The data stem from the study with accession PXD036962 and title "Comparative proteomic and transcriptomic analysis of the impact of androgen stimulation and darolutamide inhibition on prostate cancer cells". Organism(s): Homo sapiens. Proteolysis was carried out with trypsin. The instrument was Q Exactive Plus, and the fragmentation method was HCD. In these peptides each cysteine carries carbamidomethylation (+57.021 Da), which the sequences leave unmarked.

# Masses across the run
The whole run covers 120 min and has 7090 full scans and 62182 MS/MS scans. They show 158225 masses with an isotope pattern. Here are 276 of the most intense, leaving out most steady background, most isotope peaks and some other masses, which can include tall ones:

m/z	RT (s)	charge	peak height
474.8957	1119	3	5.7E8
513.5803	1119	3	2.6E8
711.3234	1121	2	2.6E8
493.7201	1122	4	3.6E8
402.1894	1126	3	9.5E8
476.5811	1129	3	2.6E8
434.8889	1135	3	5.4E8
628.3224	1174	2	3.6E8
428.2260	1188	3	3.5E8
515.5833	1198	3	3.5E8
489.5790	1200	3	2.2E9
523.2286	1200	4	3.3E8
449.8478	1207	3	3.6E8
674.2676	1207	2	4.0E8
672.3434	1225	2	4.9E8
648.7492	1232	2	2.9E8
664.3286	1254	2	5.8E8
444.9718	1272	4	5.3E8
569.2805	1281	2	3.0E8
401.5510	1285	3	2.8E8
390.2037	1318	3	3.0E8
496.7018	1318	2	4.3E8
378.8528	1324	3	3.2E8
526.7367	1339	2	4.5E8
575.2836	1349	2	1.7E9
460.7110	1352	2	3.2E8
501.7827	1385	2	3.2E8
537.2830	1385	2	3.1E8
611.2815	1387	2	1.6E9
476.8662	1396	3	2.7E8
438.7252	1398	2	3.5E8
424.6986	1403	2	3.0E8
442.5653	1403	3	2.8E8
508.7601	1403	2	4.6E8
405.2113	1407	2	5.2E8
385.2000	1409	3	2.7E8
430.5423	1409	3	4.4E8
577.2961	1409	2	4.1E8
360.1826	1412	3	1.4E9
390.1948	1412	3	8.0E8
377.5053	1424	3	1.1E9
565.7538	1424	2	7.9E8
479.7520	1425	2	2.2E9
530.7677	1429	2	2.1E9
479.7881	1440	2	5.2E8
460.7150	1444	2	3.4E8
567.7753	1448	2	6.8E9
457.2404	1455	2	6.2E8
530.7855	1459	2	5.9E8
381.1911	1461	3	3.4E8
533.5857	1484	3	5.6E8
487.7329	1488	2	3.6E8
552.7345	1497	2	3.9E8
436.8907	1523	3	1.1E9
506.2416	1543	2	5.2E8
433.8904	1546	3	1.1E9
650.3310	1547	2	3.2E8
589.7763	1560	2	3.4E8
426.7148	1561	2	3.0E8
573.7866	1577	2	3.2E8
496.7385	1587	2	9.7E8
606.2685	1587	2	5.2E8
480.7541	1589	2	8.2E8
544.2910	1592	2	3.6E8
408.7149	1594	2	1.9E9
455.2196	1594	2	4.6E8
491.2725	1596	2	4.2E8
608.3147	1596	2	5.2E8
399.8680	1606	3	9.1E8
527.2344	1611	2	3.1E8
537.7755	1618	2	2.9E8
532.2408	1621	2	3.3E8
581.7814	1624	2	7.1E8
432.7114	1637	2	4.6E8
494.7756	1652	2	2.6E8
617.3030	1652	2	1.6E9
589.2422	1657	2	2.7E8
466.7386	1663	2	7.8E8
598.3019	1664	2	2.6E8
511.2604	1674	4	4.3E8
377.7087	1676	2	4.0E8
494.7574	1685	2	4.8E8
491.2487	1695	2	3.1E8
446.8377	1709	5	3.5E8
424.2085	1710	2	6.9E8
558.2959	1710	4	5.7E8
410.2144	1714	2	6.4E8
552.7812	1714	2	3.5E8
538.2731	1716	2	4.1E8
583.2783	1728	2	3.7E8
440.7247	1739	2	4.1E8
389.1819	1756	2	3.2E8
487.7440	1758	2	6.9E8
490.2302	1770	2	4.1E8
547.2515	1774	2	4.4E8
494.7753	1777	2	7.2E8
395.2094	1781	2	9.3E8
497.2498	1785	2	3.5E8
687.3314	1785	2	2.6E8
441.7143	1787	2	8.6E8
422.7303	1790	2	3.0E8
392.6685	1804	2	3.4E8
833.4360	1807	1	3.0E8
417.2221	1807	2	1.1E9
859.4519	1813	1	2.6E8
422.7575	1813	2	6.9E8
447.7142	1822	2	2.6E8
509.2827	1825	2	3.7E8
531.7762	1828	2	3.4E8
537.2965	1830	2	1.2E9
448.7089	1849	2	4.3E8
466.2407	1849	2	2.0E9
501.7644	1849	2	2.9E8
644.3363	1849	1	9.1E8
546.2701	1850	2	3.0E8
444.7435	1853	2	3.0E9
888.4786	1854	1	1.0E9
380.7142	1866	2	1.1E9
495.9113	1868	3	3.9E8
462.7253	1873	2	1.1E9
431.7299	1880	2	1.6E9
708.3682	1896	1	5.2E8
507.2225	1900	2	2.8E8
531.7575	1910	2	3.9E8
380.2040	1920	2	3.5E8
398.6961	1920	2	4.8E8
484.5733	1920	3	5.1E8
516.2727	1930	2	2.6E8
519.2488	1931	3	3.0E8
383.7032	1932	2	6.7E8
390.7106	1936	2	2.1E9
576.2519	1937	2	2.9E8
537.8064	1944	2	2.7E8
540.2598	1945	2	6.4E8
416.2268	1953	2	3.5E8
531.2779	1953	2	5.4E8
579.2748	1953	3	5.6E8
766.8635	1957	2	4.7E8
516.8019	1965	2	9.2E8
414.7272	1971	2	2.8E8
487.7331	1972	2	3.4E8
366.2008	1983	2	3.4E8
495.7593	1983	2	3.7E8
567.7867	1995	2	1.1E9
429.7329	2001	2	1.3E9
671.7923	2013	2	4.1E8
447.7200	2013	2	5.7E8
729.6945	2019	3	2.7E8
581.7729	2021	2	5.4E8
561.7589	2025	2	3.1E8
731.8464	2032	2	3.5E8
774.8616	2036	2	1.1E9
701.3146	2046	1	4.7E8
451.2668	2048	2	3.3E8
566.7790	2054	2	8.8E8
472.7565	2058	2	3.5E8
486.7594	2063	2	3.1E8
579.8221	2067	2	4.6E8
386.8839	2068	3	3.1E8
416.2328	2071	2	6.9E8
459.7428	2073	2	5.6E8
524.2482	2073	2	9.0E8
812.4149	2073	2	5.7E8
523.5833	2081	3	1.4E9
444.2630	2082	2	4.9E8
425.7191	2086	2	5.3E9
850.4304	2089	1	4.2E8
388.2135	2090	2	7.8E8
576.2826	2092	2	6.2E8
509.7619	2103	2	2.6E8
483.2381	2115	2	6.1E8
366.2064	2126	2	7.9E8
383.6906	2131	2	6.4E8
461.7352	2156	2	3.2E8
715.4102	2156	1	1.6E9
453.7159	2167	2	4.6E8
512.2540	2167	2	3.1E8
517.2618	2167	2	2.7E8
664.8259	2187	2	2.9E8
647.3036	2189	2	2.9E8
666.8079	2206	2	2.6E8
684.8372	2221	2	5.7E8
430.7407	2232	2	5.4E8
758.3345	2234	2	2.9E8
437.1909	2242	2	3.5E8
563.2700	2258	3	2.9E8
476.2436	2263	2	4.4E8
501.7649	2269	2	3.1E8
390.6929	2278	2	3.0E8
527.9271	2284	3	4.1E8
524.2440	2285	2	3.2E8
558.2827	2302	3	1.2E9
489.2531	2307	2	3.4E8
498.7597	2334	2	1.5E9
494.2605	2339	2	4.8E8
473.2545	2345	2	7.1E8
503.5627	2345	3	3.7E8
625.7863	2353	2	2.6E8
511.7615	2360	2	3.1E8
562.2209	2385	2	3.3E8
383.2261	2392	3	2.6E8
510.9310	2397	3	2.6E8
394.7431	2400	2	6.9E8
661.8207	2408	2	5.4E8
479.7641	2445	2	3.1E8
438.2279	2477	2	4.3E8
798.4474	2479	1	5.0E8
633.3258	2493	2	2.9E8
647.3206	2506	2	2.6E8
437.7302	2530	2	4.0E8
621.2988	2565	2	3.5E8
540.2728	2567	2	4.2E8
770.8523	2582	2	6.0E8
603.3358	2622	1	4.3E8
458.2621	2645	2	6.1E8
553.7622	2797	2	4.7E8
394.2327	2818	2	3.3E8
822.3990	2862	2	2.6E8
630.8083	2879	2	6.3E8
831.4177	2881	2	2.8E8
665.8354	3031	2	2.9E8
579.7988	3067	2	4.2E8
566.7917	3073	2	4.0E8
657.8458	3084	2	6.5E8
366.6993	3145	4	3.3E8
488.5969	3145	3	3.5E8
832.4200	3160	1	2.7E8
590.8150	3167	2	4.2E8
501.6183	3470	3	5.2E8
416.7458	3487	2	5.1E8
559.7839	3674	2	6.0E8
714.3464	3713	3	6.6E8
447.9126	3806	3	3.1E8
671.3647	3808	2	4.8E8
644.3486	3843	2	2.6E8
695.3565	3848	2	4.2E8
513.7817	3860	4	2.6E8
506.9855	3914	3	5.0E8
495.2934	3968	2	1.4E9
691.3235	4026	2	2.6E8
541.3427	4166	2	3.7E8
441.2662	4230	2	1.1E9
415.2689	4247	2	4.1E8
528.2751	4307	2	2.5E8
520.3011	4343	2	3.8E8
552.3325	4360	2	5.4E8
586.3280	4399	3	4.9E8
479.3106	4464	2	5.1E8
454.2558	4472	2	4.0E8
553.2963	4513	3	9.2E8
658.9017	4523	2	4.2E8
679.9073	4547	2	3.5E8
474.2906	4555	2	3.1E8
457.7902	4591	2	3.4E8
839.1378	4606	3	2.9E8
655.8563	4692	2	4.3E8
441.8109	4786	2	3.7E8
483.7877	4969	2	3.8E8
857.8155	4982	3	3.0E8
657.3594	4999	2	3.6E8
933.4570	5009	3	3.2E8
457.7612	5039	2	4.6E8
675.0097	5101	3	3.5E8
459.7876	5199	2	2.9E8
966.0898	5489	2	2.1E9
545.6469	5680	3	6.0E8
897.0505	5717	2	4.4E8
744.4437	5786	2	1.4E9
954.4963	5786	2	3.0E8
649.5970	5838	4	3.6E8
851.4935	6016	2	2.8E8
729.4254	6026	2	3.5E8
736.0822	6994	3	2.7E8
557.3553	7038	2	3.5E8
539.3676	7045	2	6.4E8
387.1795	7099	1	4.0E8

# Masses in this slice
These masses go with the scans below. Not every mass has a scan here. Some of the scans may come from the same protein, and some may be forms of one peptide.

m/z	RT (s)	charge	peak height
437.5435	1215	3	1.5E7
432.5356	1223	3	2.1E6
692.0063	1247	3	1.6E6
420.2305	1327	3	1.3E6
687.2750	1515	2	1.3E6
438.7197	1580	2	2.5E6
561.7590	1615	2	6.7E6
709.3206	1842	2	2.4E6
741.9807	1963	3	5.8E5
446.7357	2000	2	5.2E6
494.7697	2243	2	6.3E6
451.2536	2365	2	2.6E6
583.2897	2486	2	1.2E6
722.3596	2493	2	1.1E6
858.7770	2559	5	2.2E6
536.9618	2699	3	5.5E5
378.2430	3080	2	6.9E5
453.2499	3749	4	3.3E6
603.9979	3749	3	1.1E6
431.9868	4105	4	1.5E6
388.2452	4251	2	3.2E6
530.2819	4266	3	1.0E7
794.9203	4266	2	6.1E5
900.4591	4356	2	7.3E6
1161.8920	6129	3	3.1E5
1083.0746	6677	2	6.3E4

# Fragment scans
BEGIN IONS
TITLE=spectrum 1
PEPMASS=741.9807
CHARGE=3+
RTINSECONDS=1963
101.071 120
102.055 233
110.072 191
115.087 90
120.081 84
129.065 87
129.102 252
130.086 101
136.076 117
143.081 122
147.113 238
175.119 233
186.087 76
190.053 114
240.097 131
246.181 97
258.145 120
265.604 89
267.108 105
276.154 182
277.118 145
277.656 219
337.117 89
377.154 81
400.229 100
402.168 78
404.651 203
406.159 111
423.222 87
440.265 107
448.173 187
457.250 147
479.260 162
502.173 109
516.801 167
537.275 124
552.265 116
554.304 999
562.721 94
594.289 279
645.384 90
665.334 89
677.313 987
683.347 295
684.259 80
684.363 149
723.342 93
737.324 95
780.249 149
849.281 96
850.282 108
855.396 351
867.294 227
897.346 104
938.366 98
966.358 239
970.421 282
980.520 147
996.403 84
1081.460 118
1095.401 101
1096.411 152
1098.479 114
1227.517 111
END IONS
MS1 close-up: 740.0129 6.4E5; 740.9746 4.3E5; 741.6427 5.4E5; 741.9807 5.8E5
Ranking: not identified

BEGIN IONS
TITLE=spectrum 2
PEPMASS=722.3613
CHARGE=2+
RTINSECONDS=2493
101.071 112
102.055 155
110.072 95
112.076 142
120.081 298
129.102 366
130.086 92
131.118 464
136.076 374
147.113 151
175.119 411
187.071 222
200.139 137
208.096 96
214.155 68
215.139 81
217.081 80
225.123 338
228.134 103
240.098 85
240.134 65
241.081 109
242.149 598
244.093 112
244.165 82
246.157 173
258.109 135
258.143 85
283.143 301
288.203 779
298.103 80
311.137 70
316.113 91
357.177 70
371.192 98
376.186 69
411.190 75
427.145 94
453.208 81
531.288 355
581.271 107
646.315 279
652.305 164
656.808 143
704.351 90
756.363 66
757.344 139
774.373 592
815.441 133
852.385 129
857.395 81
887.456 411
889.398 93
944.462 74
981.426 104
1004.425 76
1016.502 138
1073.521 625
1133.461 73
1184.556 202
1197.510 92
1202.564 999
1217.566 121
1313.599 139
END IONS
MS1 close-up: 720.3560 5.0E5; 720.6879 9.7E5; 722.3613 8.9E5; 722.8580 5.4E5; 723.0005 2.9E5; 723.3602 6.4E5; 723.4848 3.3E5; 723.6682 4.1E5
Ranking:
1. IQEGEIQDQDLR, probability 99%
Annotation:
101.071  immonium Q
102.055  immonium E
175.119  y1
187.071  int(EG)
214.155  a2
225.123  b2-NH3
240.098  int(QE-H2O)
242.149  b2
244.093  int(QD)
258.109  int(QE)
288.203  y2
298.103  int(EGE-H2O)
316.113  int(EGE)
357.177  int(IQD)
371.192  b3
411.190  b4-NH3
531.288  y4
646.315  y5
656.808  y11-H2O++
756.363  y6-H2O
757.344  y6-NH3
774.373  y6
887.456  y7
1016.502  y8
1073.521  y9
1184.556  y10-H2O
1202.564  y10
1313.599  y11-NH3

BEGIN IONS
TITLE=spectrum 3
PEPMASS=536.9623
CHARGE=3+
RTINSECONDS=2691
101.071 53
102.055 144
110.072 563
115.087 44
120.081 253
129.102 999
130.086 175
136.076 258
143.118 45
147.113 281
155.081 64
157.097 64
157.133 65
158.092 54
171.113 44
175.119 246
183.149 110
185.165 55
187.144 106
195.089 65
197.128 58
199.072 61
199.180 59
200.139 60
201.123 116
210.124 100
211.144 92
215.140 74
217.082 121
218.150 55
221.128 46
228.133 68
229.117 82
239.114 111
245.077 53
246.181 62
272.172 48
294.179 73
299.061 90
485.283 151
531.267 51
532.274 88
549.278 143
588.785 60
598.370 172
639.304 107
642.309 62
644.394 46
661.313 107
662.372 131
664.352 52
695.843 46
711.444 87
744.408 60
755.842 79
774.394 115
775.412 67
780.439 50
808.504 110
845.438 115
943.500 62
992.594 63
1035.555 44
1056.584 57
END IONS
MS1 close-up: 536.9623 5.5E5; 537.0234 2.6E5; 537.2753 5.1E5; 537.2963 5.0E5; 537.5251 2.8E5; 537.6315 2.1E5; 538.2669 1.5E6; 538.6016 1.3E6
Ranking:
1. HTWKPSPLIVM[Oxidation]QR, probability 90%
Annotation:
101.071  immonium Q
110.072  immonium H
158.092  y1-NH3
175.119  y1
239.114  b2
485.283  y4-CH4SO
531.267  y4-H2O
549.278  y4
598.370  y5-CH4SO
662.372  y5
808.504  y7-CH4SO
992.594  y9-CH4SO
1056.584  y9

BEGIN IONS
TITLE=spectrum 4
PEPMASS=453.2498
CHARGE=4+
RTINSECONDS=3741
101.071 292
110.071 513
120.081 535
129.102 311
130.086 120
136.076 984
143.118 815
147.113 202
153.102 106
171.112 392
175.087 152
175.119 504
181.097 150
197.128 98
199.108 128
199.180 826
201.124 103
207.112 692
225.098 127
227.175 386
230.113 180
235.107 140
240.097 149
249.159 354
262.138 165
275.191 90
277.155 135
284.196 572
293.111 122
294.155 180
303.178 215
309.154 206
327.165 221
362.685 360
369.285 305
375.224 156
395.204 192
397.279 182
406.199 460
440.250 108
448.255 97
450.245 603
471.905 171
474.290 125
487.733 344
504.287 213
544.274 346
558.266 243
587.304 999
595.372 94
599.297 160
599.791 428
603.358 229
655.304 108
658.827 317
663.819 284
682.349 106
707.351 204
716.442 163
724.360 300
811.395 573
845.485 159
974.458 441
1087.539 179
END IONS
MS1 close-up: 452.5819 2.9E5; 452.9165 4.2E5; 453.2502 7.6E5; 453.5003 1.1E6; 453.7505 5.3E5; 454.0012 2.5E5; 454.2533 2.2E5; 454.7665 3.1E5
Ranking:
1. ILGIPTQLYSHHFQR, probability 99%
Annotation:
101.071  immonium Q
110.071  immonium H
120.081  immonium F
136.076  immonium Y
143.118  int(LG-CO)
171.112  int(LG)
175.119  y1
181.097  int(PT-H2O)
199.108  int(PT)
199.180  a2
225.098  int(SH)
227.175  b2
230.113  int(TQ)
249.159  int(LY-CO)
277.155  int(LY)
284.196  b3
294.155  y4++
303.178  y2
309.154  int(PTQ-H2O)
327.165  int(PTQ)
362.685  y5++
369.285  a4
397.279  b4
406.199  y6++
440.250  int(IPTQ)
450.245  y3
471.905  y11+++
487.733  y7++
544.274  y8++
587.304  y4
599.297  y9-H2O++
599.791  y9-NH3++
658.827  y10++
707.351  y11++
724.360  y5
811.395  y6
974.458  y7
1087.539  y8
Probably co-isolated: SFLYEIVSNKR [z=3] - b2 235.107, y4 504.287, y5 603.358, y6 716.442, y7 845.485

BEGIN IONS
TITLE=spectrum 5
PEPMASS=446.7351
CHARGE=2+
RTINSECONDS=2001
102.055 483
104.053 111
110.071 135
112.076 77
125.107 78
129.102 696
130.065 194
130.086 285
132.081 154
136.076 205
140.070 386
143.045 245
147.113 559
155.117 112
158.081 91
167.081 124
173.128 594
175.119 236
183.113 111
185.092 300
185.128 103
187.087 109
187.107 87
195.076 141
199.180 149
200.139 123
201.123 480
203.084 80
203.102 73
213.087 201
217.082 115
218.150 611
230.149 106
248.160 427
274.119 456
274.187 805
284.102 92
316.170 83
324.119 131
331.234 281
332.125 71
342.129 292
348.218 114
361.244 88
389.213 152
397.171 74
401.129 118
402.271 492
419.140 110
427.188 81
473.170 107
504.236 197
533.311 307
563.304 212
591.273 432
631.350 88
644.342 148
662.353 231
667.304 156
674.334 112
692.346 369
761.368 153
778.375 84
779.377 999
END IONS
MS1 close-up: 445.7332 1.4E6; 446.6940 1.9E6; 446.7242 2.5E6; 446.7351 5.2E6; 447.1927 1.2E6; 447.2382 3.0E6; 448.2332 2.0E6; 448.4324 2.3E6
Ranking:
1. LSEDSLTK, probability 99%
Annotation:
102.055  immonium E
129.102  y1-H2O
130.086  y1-NH3
147.113  y1
173.128  a2
183.113  b2-H2O
201.123  b2
230.149  y2-H2O
248.160  y2
361.244  y3
419.140  int(SEDS)
563.304  y5
674.334  y6-H2O
692.346  y6
761.368  y7-H2O
779.377  y7
Probably co-isolated: ETEMALAK [z=2] - y2 218.150, y3 331.234, y4 402.271, y5 533.311, y6 662.353

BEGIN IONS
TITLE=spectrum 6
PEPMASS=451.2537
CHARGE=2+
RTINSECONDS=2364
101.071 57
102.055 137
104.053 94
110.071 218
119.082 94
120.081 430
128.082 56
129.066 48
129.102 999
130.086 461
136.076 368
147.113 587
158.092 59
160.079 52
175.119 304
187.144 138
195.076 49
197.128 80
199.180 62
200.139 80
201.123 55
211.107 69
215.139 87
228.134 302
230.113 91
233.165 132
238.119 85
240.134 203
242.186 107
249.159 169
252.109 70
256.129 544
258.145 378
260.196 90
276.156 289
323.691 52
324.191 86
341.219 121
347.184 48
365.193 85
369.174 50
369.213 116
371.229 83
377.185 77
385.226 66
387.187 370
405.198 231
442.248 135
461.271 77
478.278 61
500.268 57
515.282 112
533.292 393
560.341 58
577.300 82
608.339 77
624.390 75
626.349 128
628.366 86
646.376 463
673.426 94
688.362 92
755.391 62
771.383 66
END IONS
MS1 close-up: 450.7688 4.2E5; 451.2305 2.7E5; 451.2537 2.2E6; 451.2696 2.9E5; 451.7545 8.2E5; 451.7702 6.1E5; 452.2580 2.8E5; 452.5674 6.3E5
Ranking:
1. [Formyl]-NLLKEEK, probability 85%
2. none of these, probability 15%
Annotation:
102.055  immonium E
129.102  y1-H2O
130.086  y1-NH3
147.113  y1
228.134  a2
238.119  b2-H2O
242.186  int(LK)
249.159  b4++
256.129  b2
258.145  y2-H2O
276.156  y2
323.691  y5++
341.219  a3
369.213  b3
371.229  y6-H2O++
387.187  y3-H2O
405.198  y3
442.248  precursor-H2O++
500.268  int(LKEE)
515.282  y4-H2O
533.292  y4
608.339  b5-H2O
626.349  b5
628.366  y5-H2O
646.376  y5
755.391  b6

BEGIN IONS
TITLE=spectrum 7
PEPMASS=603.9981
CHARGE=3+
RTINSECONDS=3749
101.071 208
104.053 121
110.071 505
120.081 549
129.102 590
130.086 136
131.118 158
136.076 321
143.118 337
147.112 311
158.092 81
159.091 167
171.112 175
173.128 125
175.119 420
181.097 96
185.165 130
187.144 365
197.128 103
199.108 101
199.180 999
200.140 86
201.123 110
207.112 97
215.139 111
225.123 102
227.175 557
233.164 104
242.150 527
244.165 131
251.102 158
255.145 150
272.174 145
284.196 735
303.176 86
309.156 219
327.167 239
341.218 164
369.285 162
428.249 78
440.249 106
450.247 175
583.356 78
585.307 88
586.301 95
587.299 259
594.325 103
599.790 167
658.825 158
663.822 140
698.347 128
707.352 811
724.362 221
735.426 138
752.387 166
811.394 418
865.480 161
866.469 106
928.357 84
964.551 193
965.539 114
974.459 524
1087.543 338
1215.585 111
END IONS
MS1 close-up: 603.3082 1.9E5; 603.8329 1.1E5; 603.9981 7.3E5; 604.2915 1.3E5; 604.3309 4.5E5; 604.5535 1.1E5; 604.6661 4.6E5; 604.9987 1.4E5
Same neutral mass as scan 4, at another charge and at about the same time. Recurring here: scan 4's y3, y4, y5, y6, y7, y8, y10++ and y11++.
Ranking:
1. ILGIPTQLYSHHFQR, probability 99%
Annotation:
101.071  immonium Q
110.071  immonium H
120.081  immonium F
136.076  immonium Y
143.118  int(LG-CO)
158.092  y1-NH3
171.112  int(LG)
175.119  y1
181.097  int(PT-H2O)
199.108  int(PT)
199.180  a2
227.175  b2
242.150  int(QL)
251.102  int(YS)
284.196  b3
303.176  y2
309.156  int(PTQ-H2O)
327.167  int(PTQ)
440.249  int(IPTQ)
450.247  y3
587.299  y4
599.790  y9-NH3++
658.825  y10++
698.347  y11-H2O++
707.352  y11++
724.362  y5
811.394  y6
974.459  y7
1087.543  y8

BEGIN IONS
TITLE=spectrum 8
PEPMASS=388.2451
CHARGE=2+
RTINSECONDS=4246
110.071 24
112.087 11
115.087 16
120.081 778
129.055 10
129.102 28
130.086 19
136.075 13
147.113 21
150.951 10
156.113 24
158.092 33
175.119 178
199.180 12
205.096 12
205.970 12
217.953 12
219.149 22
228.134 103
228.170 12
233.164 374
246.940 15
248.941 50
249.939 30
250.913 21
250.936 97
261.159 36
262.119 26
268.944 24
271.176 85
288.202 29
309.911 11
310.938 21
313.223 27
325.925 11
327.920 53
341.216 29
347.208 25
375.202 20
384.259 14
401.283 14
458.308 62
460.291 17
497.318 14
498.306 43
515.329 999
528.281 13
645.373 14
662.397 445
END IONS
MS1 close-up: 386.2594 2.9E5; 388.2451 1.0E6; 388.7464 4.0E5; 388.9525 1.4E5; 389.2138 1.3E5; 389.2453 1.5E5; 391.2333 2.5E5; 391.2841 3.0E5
Ranking:
1. LFGGLLR, probability 99%
Annotation:
112.087  immonium R-NH3
120.081  immonium F
158.092  y1-NH3
175.119  y1
205.096  int(FG)
228.134  int(GGL)
233.164  a2
261.159  b2
262.119  int(FGG)
271.176  y2-NH3
288.202  y2
341.216  int(GGLL)
347.208  a4
375.202  b4
384.259  y3-NH3
401.283  y3
458.308  y4
498.306  y5-NH3
515.329  y5
645.373  y6-NH3
662.397  y6

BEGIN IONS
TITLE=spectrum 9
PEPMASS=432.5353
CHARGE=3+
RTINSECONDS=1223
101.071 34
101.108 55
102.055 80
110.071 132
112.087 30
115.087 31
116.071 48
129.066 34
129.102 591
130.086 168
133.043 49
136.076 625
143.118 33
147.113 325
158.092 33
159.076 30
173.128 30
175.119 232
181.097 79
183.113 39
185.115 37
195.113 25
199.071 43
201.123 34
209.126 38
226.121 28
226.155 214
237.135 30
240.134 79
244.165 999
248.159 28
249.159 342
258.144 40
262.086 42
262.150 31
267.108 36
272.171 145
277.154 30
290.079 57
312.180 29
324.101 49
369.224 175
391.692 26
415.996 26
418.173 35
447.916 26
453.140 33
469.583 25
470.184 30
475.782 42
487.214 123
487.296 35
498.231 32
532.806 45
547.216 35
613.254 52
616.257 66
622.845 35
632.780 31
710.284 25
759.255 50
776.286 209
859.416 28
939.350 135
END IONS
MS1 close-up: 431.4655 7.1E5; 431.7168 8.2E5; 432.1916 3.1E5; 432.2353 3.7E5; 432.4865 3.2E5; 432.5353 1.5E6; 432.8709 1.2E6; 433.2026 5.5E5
Ranking:
1. LYCEKENDPK, probability 90%
Annotation:
101.108  immonium K
102.055  immonium E
129.102  y1-H2O
130.086  y1-NH3
133.043  immonium C(cam)
136.076  immonium Y
147.113  y1
226.155  y2-H2O
244.165  y2
249.159  a2
277.154  b2
418.173  int(CEK)
487.214  int(KEND)
547.216  int(CEKE)
859.416  y7

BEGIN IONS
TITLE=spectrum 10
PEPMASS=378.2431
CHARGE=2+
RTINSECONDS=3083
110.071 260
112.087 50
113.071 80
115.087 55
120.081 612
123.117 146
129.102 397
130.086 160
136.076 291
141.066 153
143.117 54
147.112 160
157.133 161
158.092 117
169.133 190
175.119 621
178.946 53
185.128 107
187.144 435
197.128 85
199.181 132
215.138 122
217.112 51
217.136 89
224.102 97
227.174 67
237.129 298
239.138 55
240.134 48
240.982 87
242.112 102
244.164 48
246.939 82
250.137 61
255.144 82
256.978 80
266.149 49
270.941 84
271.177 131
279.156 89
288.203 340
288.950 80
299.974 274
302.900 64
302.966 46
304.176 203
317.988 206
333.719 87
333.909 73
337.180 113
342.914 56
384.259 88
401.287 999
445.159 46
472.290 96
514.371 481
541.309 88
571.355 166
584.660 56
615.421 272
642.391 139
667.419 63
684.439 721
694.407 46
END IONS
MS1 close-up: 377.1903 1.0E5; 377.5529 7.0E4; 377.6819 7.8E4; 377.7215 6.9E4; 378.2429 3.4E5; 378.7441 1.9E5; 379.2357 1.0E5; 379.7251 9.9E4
Ranking:
1. AS[Dehydrated]TLILR, probability 90%
Annotation:
112.087  immonium R-NH3
113.071  a2
141.066  b2
158.092  y1-NH3
175.119  y1
187.144  int(TL-CO)
197.128  int(TL-H2O)
199.181  int(LI-CO)
215.138  int(TL)
224.102  b3-H2O
227.174  int(LI)
242.112  b3
271.177  y2-NH3
288.203  y2
333.719  y6-H2O++
384.259  y3-NH3
401.287  y3
514.371  y4
615.421  y5
667.419  y6-NH3
684.439  y6

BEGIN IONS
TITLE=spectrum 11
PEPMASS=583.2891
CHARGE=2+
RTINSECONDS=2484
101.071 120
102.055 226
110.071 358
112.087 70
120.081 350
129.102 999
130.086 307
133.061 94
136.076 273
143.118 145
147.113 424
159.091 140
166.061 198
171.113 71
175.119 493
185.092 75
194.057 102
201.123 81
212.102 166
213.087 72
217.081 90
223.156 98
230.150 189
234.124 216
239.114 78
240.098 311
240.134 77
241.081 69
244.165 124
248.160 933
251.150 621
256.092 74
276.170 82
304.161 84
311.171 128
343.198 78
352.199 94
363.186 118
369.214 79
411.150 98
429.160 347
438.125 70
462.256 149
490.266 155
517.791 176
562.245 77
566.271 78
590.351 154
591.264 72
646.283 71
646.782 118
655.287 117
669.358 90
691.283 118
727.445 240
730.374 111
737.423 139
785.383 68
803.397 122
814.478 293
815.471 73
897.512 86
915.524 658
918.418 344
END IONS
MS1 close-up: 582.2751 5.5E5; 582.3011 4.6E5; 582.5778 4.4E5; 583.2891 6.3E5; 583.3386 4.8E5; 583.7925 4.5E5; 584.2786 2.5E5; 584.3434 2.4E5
Ranking:
1. ETTD[Dehydrated]FKVDTK, probability 40%
2. ETT[Dehydrated]DFKVDTK, probability 20%
3. ET[Dehydrated]TDFKVDTK, probability 15%
4. E[Dehydrated]TTDFKVDTK, probability 15%
Positional isomers that this scan does not fully resolve.
Annotation for the first candidate:
102.055  a1
120.081  immonium F
129.102  y1-H2O
130.086  y1-NH3
147.113  y1
213.087  b2-H2O
230.150  y2-H2O
248.160  y2
343.198  int(KVD)
363.186  y3
369.214  y6++
411.150  b4-H2O
429.160  b4
462.256  y4
490.266  int(FKVD)
590.351  y5
737.423  y6
785.383  b7-H2O
803.397  b7
918.418  b8

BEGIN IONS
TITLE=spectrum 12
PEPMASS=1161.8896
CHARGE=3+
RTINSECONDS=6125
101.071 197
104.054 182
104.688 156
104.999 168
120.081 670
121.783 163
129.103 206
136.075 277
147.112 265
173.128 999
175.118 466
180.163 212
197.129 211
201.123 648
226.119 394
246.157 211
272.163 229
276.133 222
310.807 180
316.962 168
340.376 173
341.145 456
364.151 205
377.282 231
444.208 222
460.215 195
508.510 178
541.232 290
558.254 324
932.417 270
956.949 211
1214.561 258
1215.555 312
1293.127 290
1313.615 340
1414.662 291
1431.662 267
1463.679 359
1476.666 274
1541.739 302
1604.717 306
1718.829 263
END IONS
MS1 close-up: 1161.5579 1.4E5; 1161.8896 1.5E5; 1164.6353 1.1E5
Ranking:
1. TVENNPQDFTGWVYLLQ[Deamidated]YVEQENHLM[Oxidation]AAR selected as M+1, probability 75%
2. TVENNPQDFTGWVYLLQYVEQENHLM[Oxidation]AAR selected as M+2, probability 15%
3. none of these, probability 10%
The extra dalton could be deamidation or an isotope peak.
Annotation for the first candidate:
101.071  immonium Q
104.054  immonium M
120.081  immonium F
136.075  immonium Y
173.128  a2
175.118  y1
201.123  b2
226.119  int(PQ)
246.157  y2
341.145  int(PQD)
364.151  int(DFT)
444.208  b4
541.232  b5-NH3
558.254  b5
1214.561  y10
1215.555  y10 isotope
1293.127  y21++
1313.615  y11
1414.662  y23++
1476.666  y12
1541.739  y13-CH4SO
1718.829  y14

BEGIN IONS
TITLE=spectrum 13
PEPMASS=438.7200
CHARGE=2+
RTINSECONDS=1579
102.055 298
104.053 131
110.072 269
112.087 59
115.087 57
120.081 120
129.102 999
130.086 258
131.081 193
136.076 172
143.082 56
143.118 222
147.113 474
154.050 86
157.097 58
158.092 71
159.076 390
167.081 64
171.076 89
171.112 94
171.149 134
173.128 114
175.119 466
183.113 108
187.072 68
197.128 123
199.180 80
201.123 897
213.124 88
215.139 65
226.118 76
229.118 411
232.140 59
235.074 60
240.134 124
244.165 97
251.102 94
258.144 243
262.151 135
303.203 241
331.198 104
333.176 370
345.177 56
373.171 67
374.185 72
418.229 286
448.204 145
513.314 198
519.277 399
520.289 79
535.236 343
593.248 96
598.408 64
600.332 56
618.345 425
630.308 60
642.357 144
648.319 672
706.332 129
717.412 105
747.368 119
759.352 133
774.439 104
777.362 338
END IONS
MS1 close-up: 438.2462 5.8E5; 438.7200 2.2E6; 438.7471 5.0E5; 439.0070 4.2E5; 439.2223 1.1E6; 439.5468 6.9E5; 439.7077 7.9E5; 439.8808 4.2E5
Ranking:
1. VASDEDLK, probability 70%
2. none of these, probability 30%
Annotation:
102.055  immonium E
129.102  y1-H2O
130.086  y1-NH3
143.118  a2
147.113  y1
171.112  b2
240.134  b3-H2O
258.144  b3
345.177  a4
373.171  b4
759.352  y7-H2O
777.362  y7
Probably co-isolated: TGVVTDGVK [z=2] - b2 159.076, y3 303.203, y4 418.229, y5 519.277, y6 618.345, b7 630.308, y7 717.412, y8 774.439

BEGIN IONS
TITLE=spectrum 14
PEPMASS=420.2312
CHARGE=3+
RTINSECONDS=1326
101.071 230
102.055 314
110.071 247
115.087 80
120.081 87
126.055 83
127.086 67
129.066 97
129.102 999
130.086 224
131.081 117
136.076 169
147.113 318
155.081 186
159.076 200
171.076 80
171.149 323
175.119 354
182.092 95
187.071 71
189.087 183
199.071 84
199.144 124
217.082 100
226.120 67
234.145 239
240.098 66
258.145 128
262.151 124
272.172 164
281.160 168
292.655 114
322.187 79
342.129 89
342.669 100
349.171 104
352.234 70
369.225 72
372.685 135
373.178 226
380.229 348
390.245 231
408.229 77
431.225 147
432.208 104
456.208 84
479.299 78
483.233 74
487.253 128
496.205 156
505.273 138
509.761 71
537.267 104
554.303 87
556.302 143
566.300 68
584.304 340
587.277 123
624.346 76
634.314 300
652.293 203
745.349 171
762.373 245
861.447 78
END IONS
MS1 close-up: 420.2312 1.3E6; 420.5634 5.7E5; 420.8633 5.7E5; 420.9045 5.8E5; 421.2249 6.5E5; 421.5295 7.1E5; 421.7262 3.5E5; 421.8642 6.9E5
Ranking:
1. QAVVVQEDSRK, probability 99%
Annotation:
101.071  a1
102.055  immonium E
129.102  y1-H2O
130.086  y1-NH3
147.113  y1
182.092  b2-H2O
281.160  b3-H2O
372.685  y6-H2O++
373.178  y6-NH3++
380.229  b4-H2O
390.245  y3
431.225  y7++
479.299  b5-H2O
505.273  y4
634.314  y5
745.349  y6-NH3
762.373  y6
861.447  y7

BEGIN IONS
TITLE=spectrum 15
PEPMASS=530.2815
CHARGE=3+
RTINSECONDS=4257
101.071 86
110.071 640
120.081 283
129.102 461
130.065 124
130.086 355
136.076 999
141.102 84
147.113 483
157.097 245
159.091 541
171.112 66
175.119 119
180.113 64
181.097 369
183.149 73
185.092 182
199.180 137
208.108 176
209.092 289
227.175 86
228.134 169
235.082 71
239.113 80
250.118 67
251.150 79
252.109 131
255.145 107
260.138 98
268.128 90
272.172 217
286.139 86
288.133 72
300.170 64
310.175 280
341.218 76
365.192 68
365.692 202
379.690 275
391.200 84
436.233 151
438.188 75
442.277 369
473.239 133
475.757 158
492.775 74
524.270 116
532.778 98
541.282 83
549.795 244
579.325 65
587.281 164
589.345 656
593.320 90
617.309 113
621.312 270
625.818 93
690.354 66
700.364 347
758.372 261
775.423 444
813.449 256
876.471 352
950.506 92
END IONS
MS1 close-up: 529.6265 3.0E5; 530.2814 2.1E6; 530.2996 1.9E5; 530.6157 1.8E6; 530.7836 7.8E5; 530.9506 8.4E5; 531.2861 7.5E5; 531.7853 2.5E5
Ranking:
1. QPLWNHLLNYYK, probability 99%
Annotation:
101.071  a1
110.071  immonium H
129.102  y1-H2O
130.086  y1-NH3
136.076  immonium Y
147.113  y1
159.091  immonium W
199.180  int(LL-CO)
208.108  b2-H2O
209.092  b2-NH3
227.175  int(LL)
228.134  int(LN)
251.150  int(HL)
252.109  int(NH)
300.170  int(LW)
310.175  y2
341.218  int(LLN)
365.192  int(NHL)
379.690  b6-H2O++
391.200  int(LNY)
436.233  b7-H2O++
438.188  int(WNH)
473.239  y3
475.757  y7++
492.775  b8-H2O++
532.778  y8++
549.795  b9-H2O++
587.281  y4
617.309  y9-NH3++
621.312  b5-H2O
625.818  y9++
700.364  y5
758.372  b6-H2O
813.449  y6
950.506  y7

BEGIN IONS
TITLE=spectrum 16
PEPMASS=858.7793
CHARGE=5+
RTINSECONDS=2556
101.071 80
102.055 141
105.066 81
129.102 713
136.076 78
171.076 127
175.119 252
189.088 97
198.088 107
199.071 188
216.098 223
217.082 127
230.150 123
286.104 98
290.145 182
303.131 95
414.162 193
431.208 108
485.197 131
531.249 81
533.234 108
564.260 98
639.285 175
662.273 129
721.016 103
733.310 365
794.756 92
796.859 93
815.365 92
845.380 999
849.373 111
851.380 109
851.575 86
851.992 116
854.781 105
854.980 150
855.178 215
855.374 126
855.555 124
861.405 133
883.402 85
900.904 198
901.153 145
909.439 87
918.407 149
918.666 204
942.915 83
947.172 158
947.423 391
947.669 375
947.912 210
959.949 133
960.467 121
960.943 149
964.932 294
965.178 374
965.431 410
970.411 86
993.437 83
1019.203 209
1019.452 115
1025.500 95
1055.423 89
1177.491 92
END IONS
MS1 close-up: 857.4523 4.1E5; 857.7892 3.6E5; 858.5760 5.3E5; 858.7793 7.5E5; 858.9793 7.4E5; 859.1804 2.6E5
Ranking:
1. ESSQADAAEAAREDHEDAEDLETKPTVDSEAEKAENEDR selected as M+2, probability 90%
Annotation:
101.071  immonium Q
102.055  a1
175.119  y1
189.088  a2
198.088  int(SQ-H2O)
199.071  b2-H2O
216.098  int(SQ)
217.082  b2
230.150  int(TK)
286.104  b3-H2O
290.145  y2
303.131  int(SSQ)
414.162  b4-H2O
431.208  y7++
485.197  b5-H2O
531.249  y9++
533.234  y4
639.285  y11++
662.273  y5
721.016  y19+++
733.310  y6
796.859  y14++
845.380  y15++
854.781  precursor-H2O^5
854.980  precursor-NH3^5
855.178  precursor-NH3^5 isotope
855.374  precursor-NH3^5 2nd isotope
861.405  y7
900.904  y16-NH3++
909.439  y16++
959.949  y17++
1055.423  b20-H2O++

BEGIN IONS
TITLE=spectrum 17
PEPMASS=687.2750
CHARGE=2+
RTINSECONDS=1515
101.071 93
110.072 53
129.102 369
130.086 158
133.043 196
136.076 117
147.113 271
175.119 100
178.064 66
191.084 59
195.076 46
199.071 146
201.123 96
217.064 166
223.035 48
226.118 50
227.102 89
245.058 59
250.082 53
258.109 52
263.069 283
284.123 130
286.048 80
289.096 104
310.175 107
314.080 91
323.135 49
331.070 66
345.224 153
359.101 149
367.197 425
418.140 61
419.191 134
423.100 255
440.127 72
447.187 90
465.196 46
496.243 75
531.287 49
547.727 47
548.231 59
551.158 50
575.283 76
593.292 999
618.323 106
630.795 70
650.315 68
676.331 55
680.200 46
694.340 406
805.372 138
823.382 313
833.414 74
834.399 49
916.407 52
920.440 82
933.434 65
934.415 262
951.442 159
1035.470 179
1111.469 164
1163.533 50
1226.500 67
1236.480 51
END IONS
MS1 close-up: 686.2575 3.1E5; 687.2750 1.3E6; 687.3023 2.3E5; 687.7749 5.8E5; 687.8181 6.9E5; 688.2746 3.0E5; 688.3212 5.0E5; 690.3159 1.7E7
Ranking:
1. M[Oxidation]DCQETPEGYK, probability 99%
Annotation:
101.071  immonium Q
129.102  y1-H2O
130.086  y1-NH3
133.043  immonium C(cam)
136.076  immonium Y
147.113  y1
199.071  b2-CH4SO
227.102  int(PE)
245.058  b2-H2O
258.109  int(QE)
263.069  b2
284.123  int(PEG)
289.096  int(CQ)
310.175  y2
359.101  b3-CH4SO
367.197  y3
418.140  int(CQE)
423.100  b3
447.187  int(PEGY)
496.243  y4
547.727  y9-NH3++
548.231  y9-NH3++ isotope
551.158  b4
575.283  y5-H2O
593.292  y5
676.331  y6-H2O
680.200  b5
694.340  y6
805.372  y7-H2O
823.382  y7
933.434  y8-H2O
934.415  y8-NH3
951.442  y8
1111.469  y9
1226.500  y10

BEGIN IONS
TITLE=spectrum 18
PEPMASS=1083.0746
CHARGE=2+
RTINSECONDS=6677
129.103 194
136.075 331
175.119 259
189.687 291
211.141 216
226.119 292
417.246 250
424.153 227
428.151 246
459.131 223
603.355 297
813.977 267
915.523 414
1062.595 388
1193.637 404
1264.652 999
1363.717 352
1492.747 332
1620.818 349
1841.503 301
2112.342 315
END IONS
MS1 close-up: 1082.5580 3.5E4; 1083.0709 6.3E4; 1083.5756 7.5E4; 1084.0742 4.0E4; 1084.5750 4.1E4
Ranking:
1. ASVSSLQEVAMFLQASVLER, probability 90%
Annotation:
175.119  y1
417.246  y3
603.355  y5
915.523  y8
1062.595  y9
1193.637  y10
1264.652  y11
1363.717  b13
1620.818  y14

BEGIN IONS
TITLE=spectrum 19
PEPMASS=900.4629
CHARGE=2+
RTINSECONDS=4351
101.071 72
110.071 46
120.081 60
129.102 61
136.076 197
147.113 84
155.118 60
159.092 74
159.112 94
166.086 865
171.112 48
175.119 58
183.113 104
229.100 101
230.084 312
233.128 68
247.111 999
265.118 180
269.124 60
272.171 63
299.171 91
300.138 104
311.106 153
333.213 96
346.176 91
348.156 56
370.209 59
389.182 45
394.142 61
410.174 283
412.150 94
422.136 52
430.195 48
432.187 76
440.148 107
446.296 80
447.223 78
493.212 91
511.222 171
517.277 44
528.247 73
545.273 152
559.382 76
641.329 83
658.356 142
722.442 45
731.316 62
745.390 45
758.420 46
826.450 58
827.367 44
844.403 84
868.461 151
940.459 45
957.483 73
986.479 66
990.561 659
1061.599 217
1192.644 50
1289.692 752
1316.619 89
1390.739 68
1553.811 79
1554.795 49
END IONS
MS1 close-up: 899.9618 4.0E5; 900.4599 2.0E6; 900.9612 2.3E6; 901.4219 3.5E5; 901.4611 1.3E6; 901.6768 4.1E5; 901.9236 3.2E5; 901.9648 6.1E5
Ranking:
1. VM[Oxidation]YTPMAPGNYLISVK, probability 99%
Annotation:
129.102  y1-H2O
136.076  immonium Y
147.113  y1
183.113  b2-CH4SO
229.100  b2-H2O
247.111  b2
265.118  int(YT)
269.124  int(PGN)
300.138  int(PMA)
311.106  int(M[Oxidation]Y)
333.213  y3
346.176  b3-CH4SO
394.142  int(M[Oxidation]YT-H2O)
410.174  b3
412.150  int(M[Oxidation]YT)
432.187  int(PGNY)
446.296  y4
447.223  b4-CH4SO
493.212  b4-H2O
511.222  b4
545.273  int(PGNYL)
559.382  y5
658.356  int(PGNYLI)
722.442  y6
868.461  precursor-CH4SO++
990.561  y9
1061.599  y10
1192.644  y11
1289.692  y12
1390.739  y13
1553.811  y14

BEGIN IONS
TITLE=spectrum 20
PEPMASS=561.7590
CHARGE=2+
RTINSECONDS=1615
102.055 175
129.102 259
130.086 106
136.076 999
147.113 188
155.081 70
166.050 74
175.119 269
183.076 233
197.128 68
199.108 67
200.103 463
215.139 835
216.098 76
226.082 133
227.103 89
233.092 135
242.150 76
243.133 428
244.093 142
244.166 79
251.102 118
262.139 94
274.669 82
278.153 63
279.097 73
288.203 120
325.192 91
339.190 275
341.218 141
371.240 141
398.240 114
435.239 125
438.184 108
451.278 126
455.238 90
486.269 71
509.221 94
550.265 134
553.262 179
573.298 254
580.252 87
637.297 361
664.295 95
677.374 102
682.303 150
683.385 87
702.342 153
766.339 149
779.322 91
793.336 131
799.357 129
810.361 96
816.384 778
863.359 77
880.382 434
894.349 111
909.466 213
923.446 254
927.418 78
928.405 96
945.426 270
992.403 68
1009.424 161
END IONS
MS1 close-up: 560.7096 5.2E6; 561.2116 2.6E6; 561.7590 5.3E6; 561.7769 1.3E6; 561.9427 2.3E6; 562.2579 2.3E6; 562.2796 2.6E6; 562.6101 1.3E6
Ranking:
1. IENESDM[Oxidation]IR, probability 99%
Annotation:
102.055  immonium E
175.119  y1
215.139  a2
243.133  b2
288.203  y2
371.240  y3-CH4SO
435.239  y3
486.269  y4-CH4SO
550.265  y4
573.298  y5-CH4SO
637.297  y5
702.342  y6-CH4SO
766.339  y6
816.384  y7-CH4SO
863.359  y7-NH3
880.382  y7
945.426  y8-CH4SO
992.403  y8-NH3
1009.424  y8
Probably co-isolated: AQLQEYQDK [z=2] - y1 147.113, b2 200.103, y2 262.139, y4 553.262, y5 682.303, y6 810.361, y7 923.446

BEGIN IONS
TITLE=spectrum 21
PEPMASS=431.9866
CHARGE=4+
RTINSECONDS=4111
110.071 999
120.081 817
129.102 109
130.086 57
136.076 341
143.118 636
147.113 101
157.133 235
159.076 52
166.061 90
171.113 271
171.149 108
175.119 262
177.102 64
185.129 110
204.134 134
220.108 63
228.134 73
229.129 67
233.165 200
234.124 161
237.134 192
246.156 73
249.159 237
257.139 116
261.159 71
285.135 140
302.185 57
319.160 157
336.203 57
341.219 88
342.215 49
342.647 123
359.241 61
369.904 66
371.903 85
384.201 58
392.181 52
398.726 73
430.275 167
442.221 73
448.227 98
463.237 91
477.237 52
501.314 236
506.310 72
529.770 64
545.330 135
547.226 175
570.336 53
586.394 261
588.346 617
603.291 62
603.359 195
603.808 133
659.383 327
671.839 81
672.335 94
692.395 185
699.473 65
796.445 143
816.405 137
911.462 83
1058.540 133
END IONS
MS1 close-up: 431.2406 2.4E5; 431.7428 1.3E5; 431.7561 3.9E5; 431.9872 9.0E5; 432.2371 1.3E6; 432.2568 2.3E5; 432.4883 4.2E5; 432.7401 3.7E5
Ranking:
1. LAVVHFFDHASAALAR, probability 99%
Annotation:
110.071  immonium H
120.081  immonium F
143.118  int(AV-CO)
157.133  a2
159.076  int(AS)
171.113  int(AV)
175.119  y1
185.129  b2
229.129  y2-NH3
237.134  int(VH)
246.156  y2
257.139  int(HF-CO)
285.135  int(HF)
336.203  int(VVH)
342.215  y3-NH3
359.241  y3
384.201  int(VHF)
398.726  y8++
430.275  y4
448.227  y12+++
501.314  y5
529.770  y10++
547.226  int(HFFD)
570.336  y6-H2O
588.346  y6
603.808  b11-H2O++
659.383  y7
671.839  y12++
672.335  y12++ isotope
796.445  y8
911.462  y9
1058.540  y10

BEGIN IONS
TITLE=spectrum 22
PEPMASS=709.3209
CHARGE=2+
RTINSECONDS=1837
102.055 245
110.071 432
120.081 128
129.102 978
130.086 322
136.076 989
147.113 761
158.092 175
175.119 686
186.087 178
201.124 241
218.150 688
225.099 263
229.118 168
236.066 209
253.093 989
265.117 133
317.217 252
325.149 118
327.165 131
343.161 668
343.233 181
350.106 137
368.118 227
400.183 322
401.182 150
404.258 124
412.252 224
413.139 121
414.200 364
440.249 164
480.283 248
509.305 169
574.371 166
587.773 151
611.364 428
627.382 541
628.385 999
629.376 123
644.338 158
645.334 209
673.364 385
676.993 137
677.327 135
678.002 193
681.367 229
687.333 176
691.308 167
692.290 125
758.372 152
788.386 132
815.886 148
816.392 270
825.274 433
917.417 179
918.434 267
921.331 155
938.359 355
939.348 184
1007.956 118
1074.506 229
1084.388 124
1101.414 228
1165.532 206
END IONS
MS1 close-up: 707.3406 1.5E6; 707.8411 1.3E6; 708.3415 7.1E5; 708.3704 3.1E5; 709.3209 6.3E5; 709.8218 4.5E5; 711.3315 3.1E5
Ranking:
1. DHDNDNNLYVAK, probability 99%
Annotation:
110.071  immonium H
129.102  y1-H2O
130.086  y1-NH3
136.076  immonium Y
147.113  y1
201.124  y2-NH3
218.150  y2
225.099  a2
253.093  b2
317.217  y3
350.106  b3-H2O
368.118  b3
413.139  b7++
480.283  y4
825.274  b7
921.331  b8-NH3
938.359  b8
1084.388  b9-NH3
1101.414  b9
1165.532  y10

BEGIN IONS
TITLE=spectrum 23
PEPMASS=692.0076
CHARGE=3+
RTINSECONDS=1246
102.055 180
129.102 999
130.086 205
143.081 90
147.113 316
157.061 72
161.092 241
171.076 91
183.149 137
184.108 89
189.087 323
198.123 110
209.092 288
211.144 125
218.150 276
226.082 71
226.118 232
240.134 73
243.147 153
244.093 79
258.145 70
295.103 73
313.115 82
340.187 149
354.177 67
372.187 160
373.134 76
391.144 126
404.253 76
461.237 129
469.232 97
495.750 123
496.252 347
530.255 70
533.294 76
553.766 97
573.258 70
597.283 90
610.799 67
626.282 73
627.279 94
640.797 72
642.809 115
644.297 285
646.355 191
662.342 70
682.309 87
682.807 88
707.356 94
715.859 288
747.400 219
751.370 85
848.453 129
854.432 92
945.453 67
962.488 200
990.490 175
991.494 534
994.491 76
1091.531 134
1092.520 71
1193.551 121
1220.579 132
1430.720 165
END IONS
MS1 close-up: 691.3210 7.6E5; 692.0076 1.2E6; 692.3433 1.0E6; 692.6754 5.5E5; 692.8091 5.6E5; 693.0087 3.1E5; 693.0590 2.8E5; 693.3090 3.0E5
Ranking:
1. NKENSAPLEENTTGKNEAK, probability 99%
Annotation:
102.055  immonium E
129.102  y1-H2O
130.086  y1-NH3
147.113  y1
218.150  y2
226.118  b2-NH3
243.147  b2
340.187  int(PLE)
354.177  b3-H2O
372.187  b3
373.134  int(EEN)
461.237  y4
469.232  int(PLEE)
573.258  b5
610.799  y11++
626.282  b6-H2O
627.279  b6-NH3
644.297  b6
646.355  y6
707.356  y13-NH3++
715.859  y13++
747.400  y7
751.370  y14++
848.453  y8
854.432  b8
945.453  y9-NH3
962.488  y9
1091.531  y10
1220.579  y11
1430.720  y13

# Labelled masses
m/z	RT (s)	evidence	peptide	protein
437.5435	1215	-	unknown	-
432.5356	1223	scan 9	LYCEKENDPK	IARS2
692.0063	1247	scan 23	NKENSAPLEENTTGKNEAK	ZNF131
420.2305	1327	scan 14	QAVVVQEDSRK	AFF1
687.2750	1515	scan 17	M[Oxidation]DCQETPEGYK	FLNB
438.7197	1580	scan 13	VASDEDLK (uncertain)	SNX32, if the peptide is right
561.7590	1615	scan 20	IENESDM[Oxidation]IR	STXBP3
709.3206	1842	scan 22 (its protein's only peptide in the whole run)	DHDNDNNLYVAK	KMT5B (rests on one peptide)
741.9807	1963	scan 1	unknown	-
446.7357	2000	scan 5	LSEDSLTK	STK3
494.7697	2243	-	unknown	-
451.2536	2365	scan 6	[Formyl]-NLLKEEK	IARS2 (or a close relative)
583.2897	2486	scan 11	ETTD[Dehydrated]FKVDTK (site uncertain)	FLNB
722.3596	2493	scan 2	IQEGEIQDQDLR	CEP250
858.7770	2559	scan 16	ESSQADAAEAAREDHEDAEDLETKPTVDSEAEKAENEDR selected as M+2	ZNF131
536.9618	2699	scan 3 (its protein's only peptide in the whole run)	HTWKPSPLIVM[Oxidation]QR	MTFR1L (rests on one peptide)
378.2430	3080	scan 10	AS[Dehydrated]TLILR	SNX32
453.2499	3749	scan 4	ILGIPTQLYSHHFQR	PRPF39
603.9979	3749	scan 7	ILGIPTQLYSHHFQR	PRPF39
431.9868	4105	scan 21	LAVVHFFDHASAALAR	MCM3AP
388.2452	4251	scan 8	LFGGLLR	CRTAP
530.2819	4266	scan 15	QPLWNHLLNYYK	UPF1
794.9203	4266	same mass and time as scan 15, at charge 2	QPLWNHLLNYYK	UPF1
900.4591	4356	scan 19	VM[Oxidation]YTPMAPGNYLISVK	FLNB
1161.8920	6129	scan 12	TVENNPQDFTGWVYLLQ[Deamidated]YVEQENHLM[Oxidation]AAR selected as M+1 (uncertain)	PRPF39
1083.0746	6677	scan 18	ASVSSLQEVAMFLQASVLER	CEP250

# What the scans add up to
- Scans 2 and 18: 2 peptides of Centrosome-associated protein CEP250 (CEP250, Q9BV73). These scans cover residues 2021-2032 and 2185-2204 of its 2442 residues.
- Scans 4, 7 and 12: 2 peptides of Pre-mRNA-processing factor 39 (PRPF39, Q86UA1). These scans cover residues 87-115 and 232-246 of its 669 residues.
- Scans 6 and 9: 2 peptides of Isoleucine--tRNA ligase, mitochondrial (IARS2, Q9NSE4). These scans cover residues 452-458 and 806-815 of its 1012 residues. 1 of the peptides could also come from a close relative.
- Scans 11, 17 and 19: 3 peptides of Filamin-B (FLNB, O75369). These scans cover residues 471-480 and 2429-2455 of its 2602 residues.
- Scans 16 and 23: 2 peptides of Zinc finger protein 131 (ZNF131, P52739). These scans cover residues 125-143 and 578-616 of its 623 residues.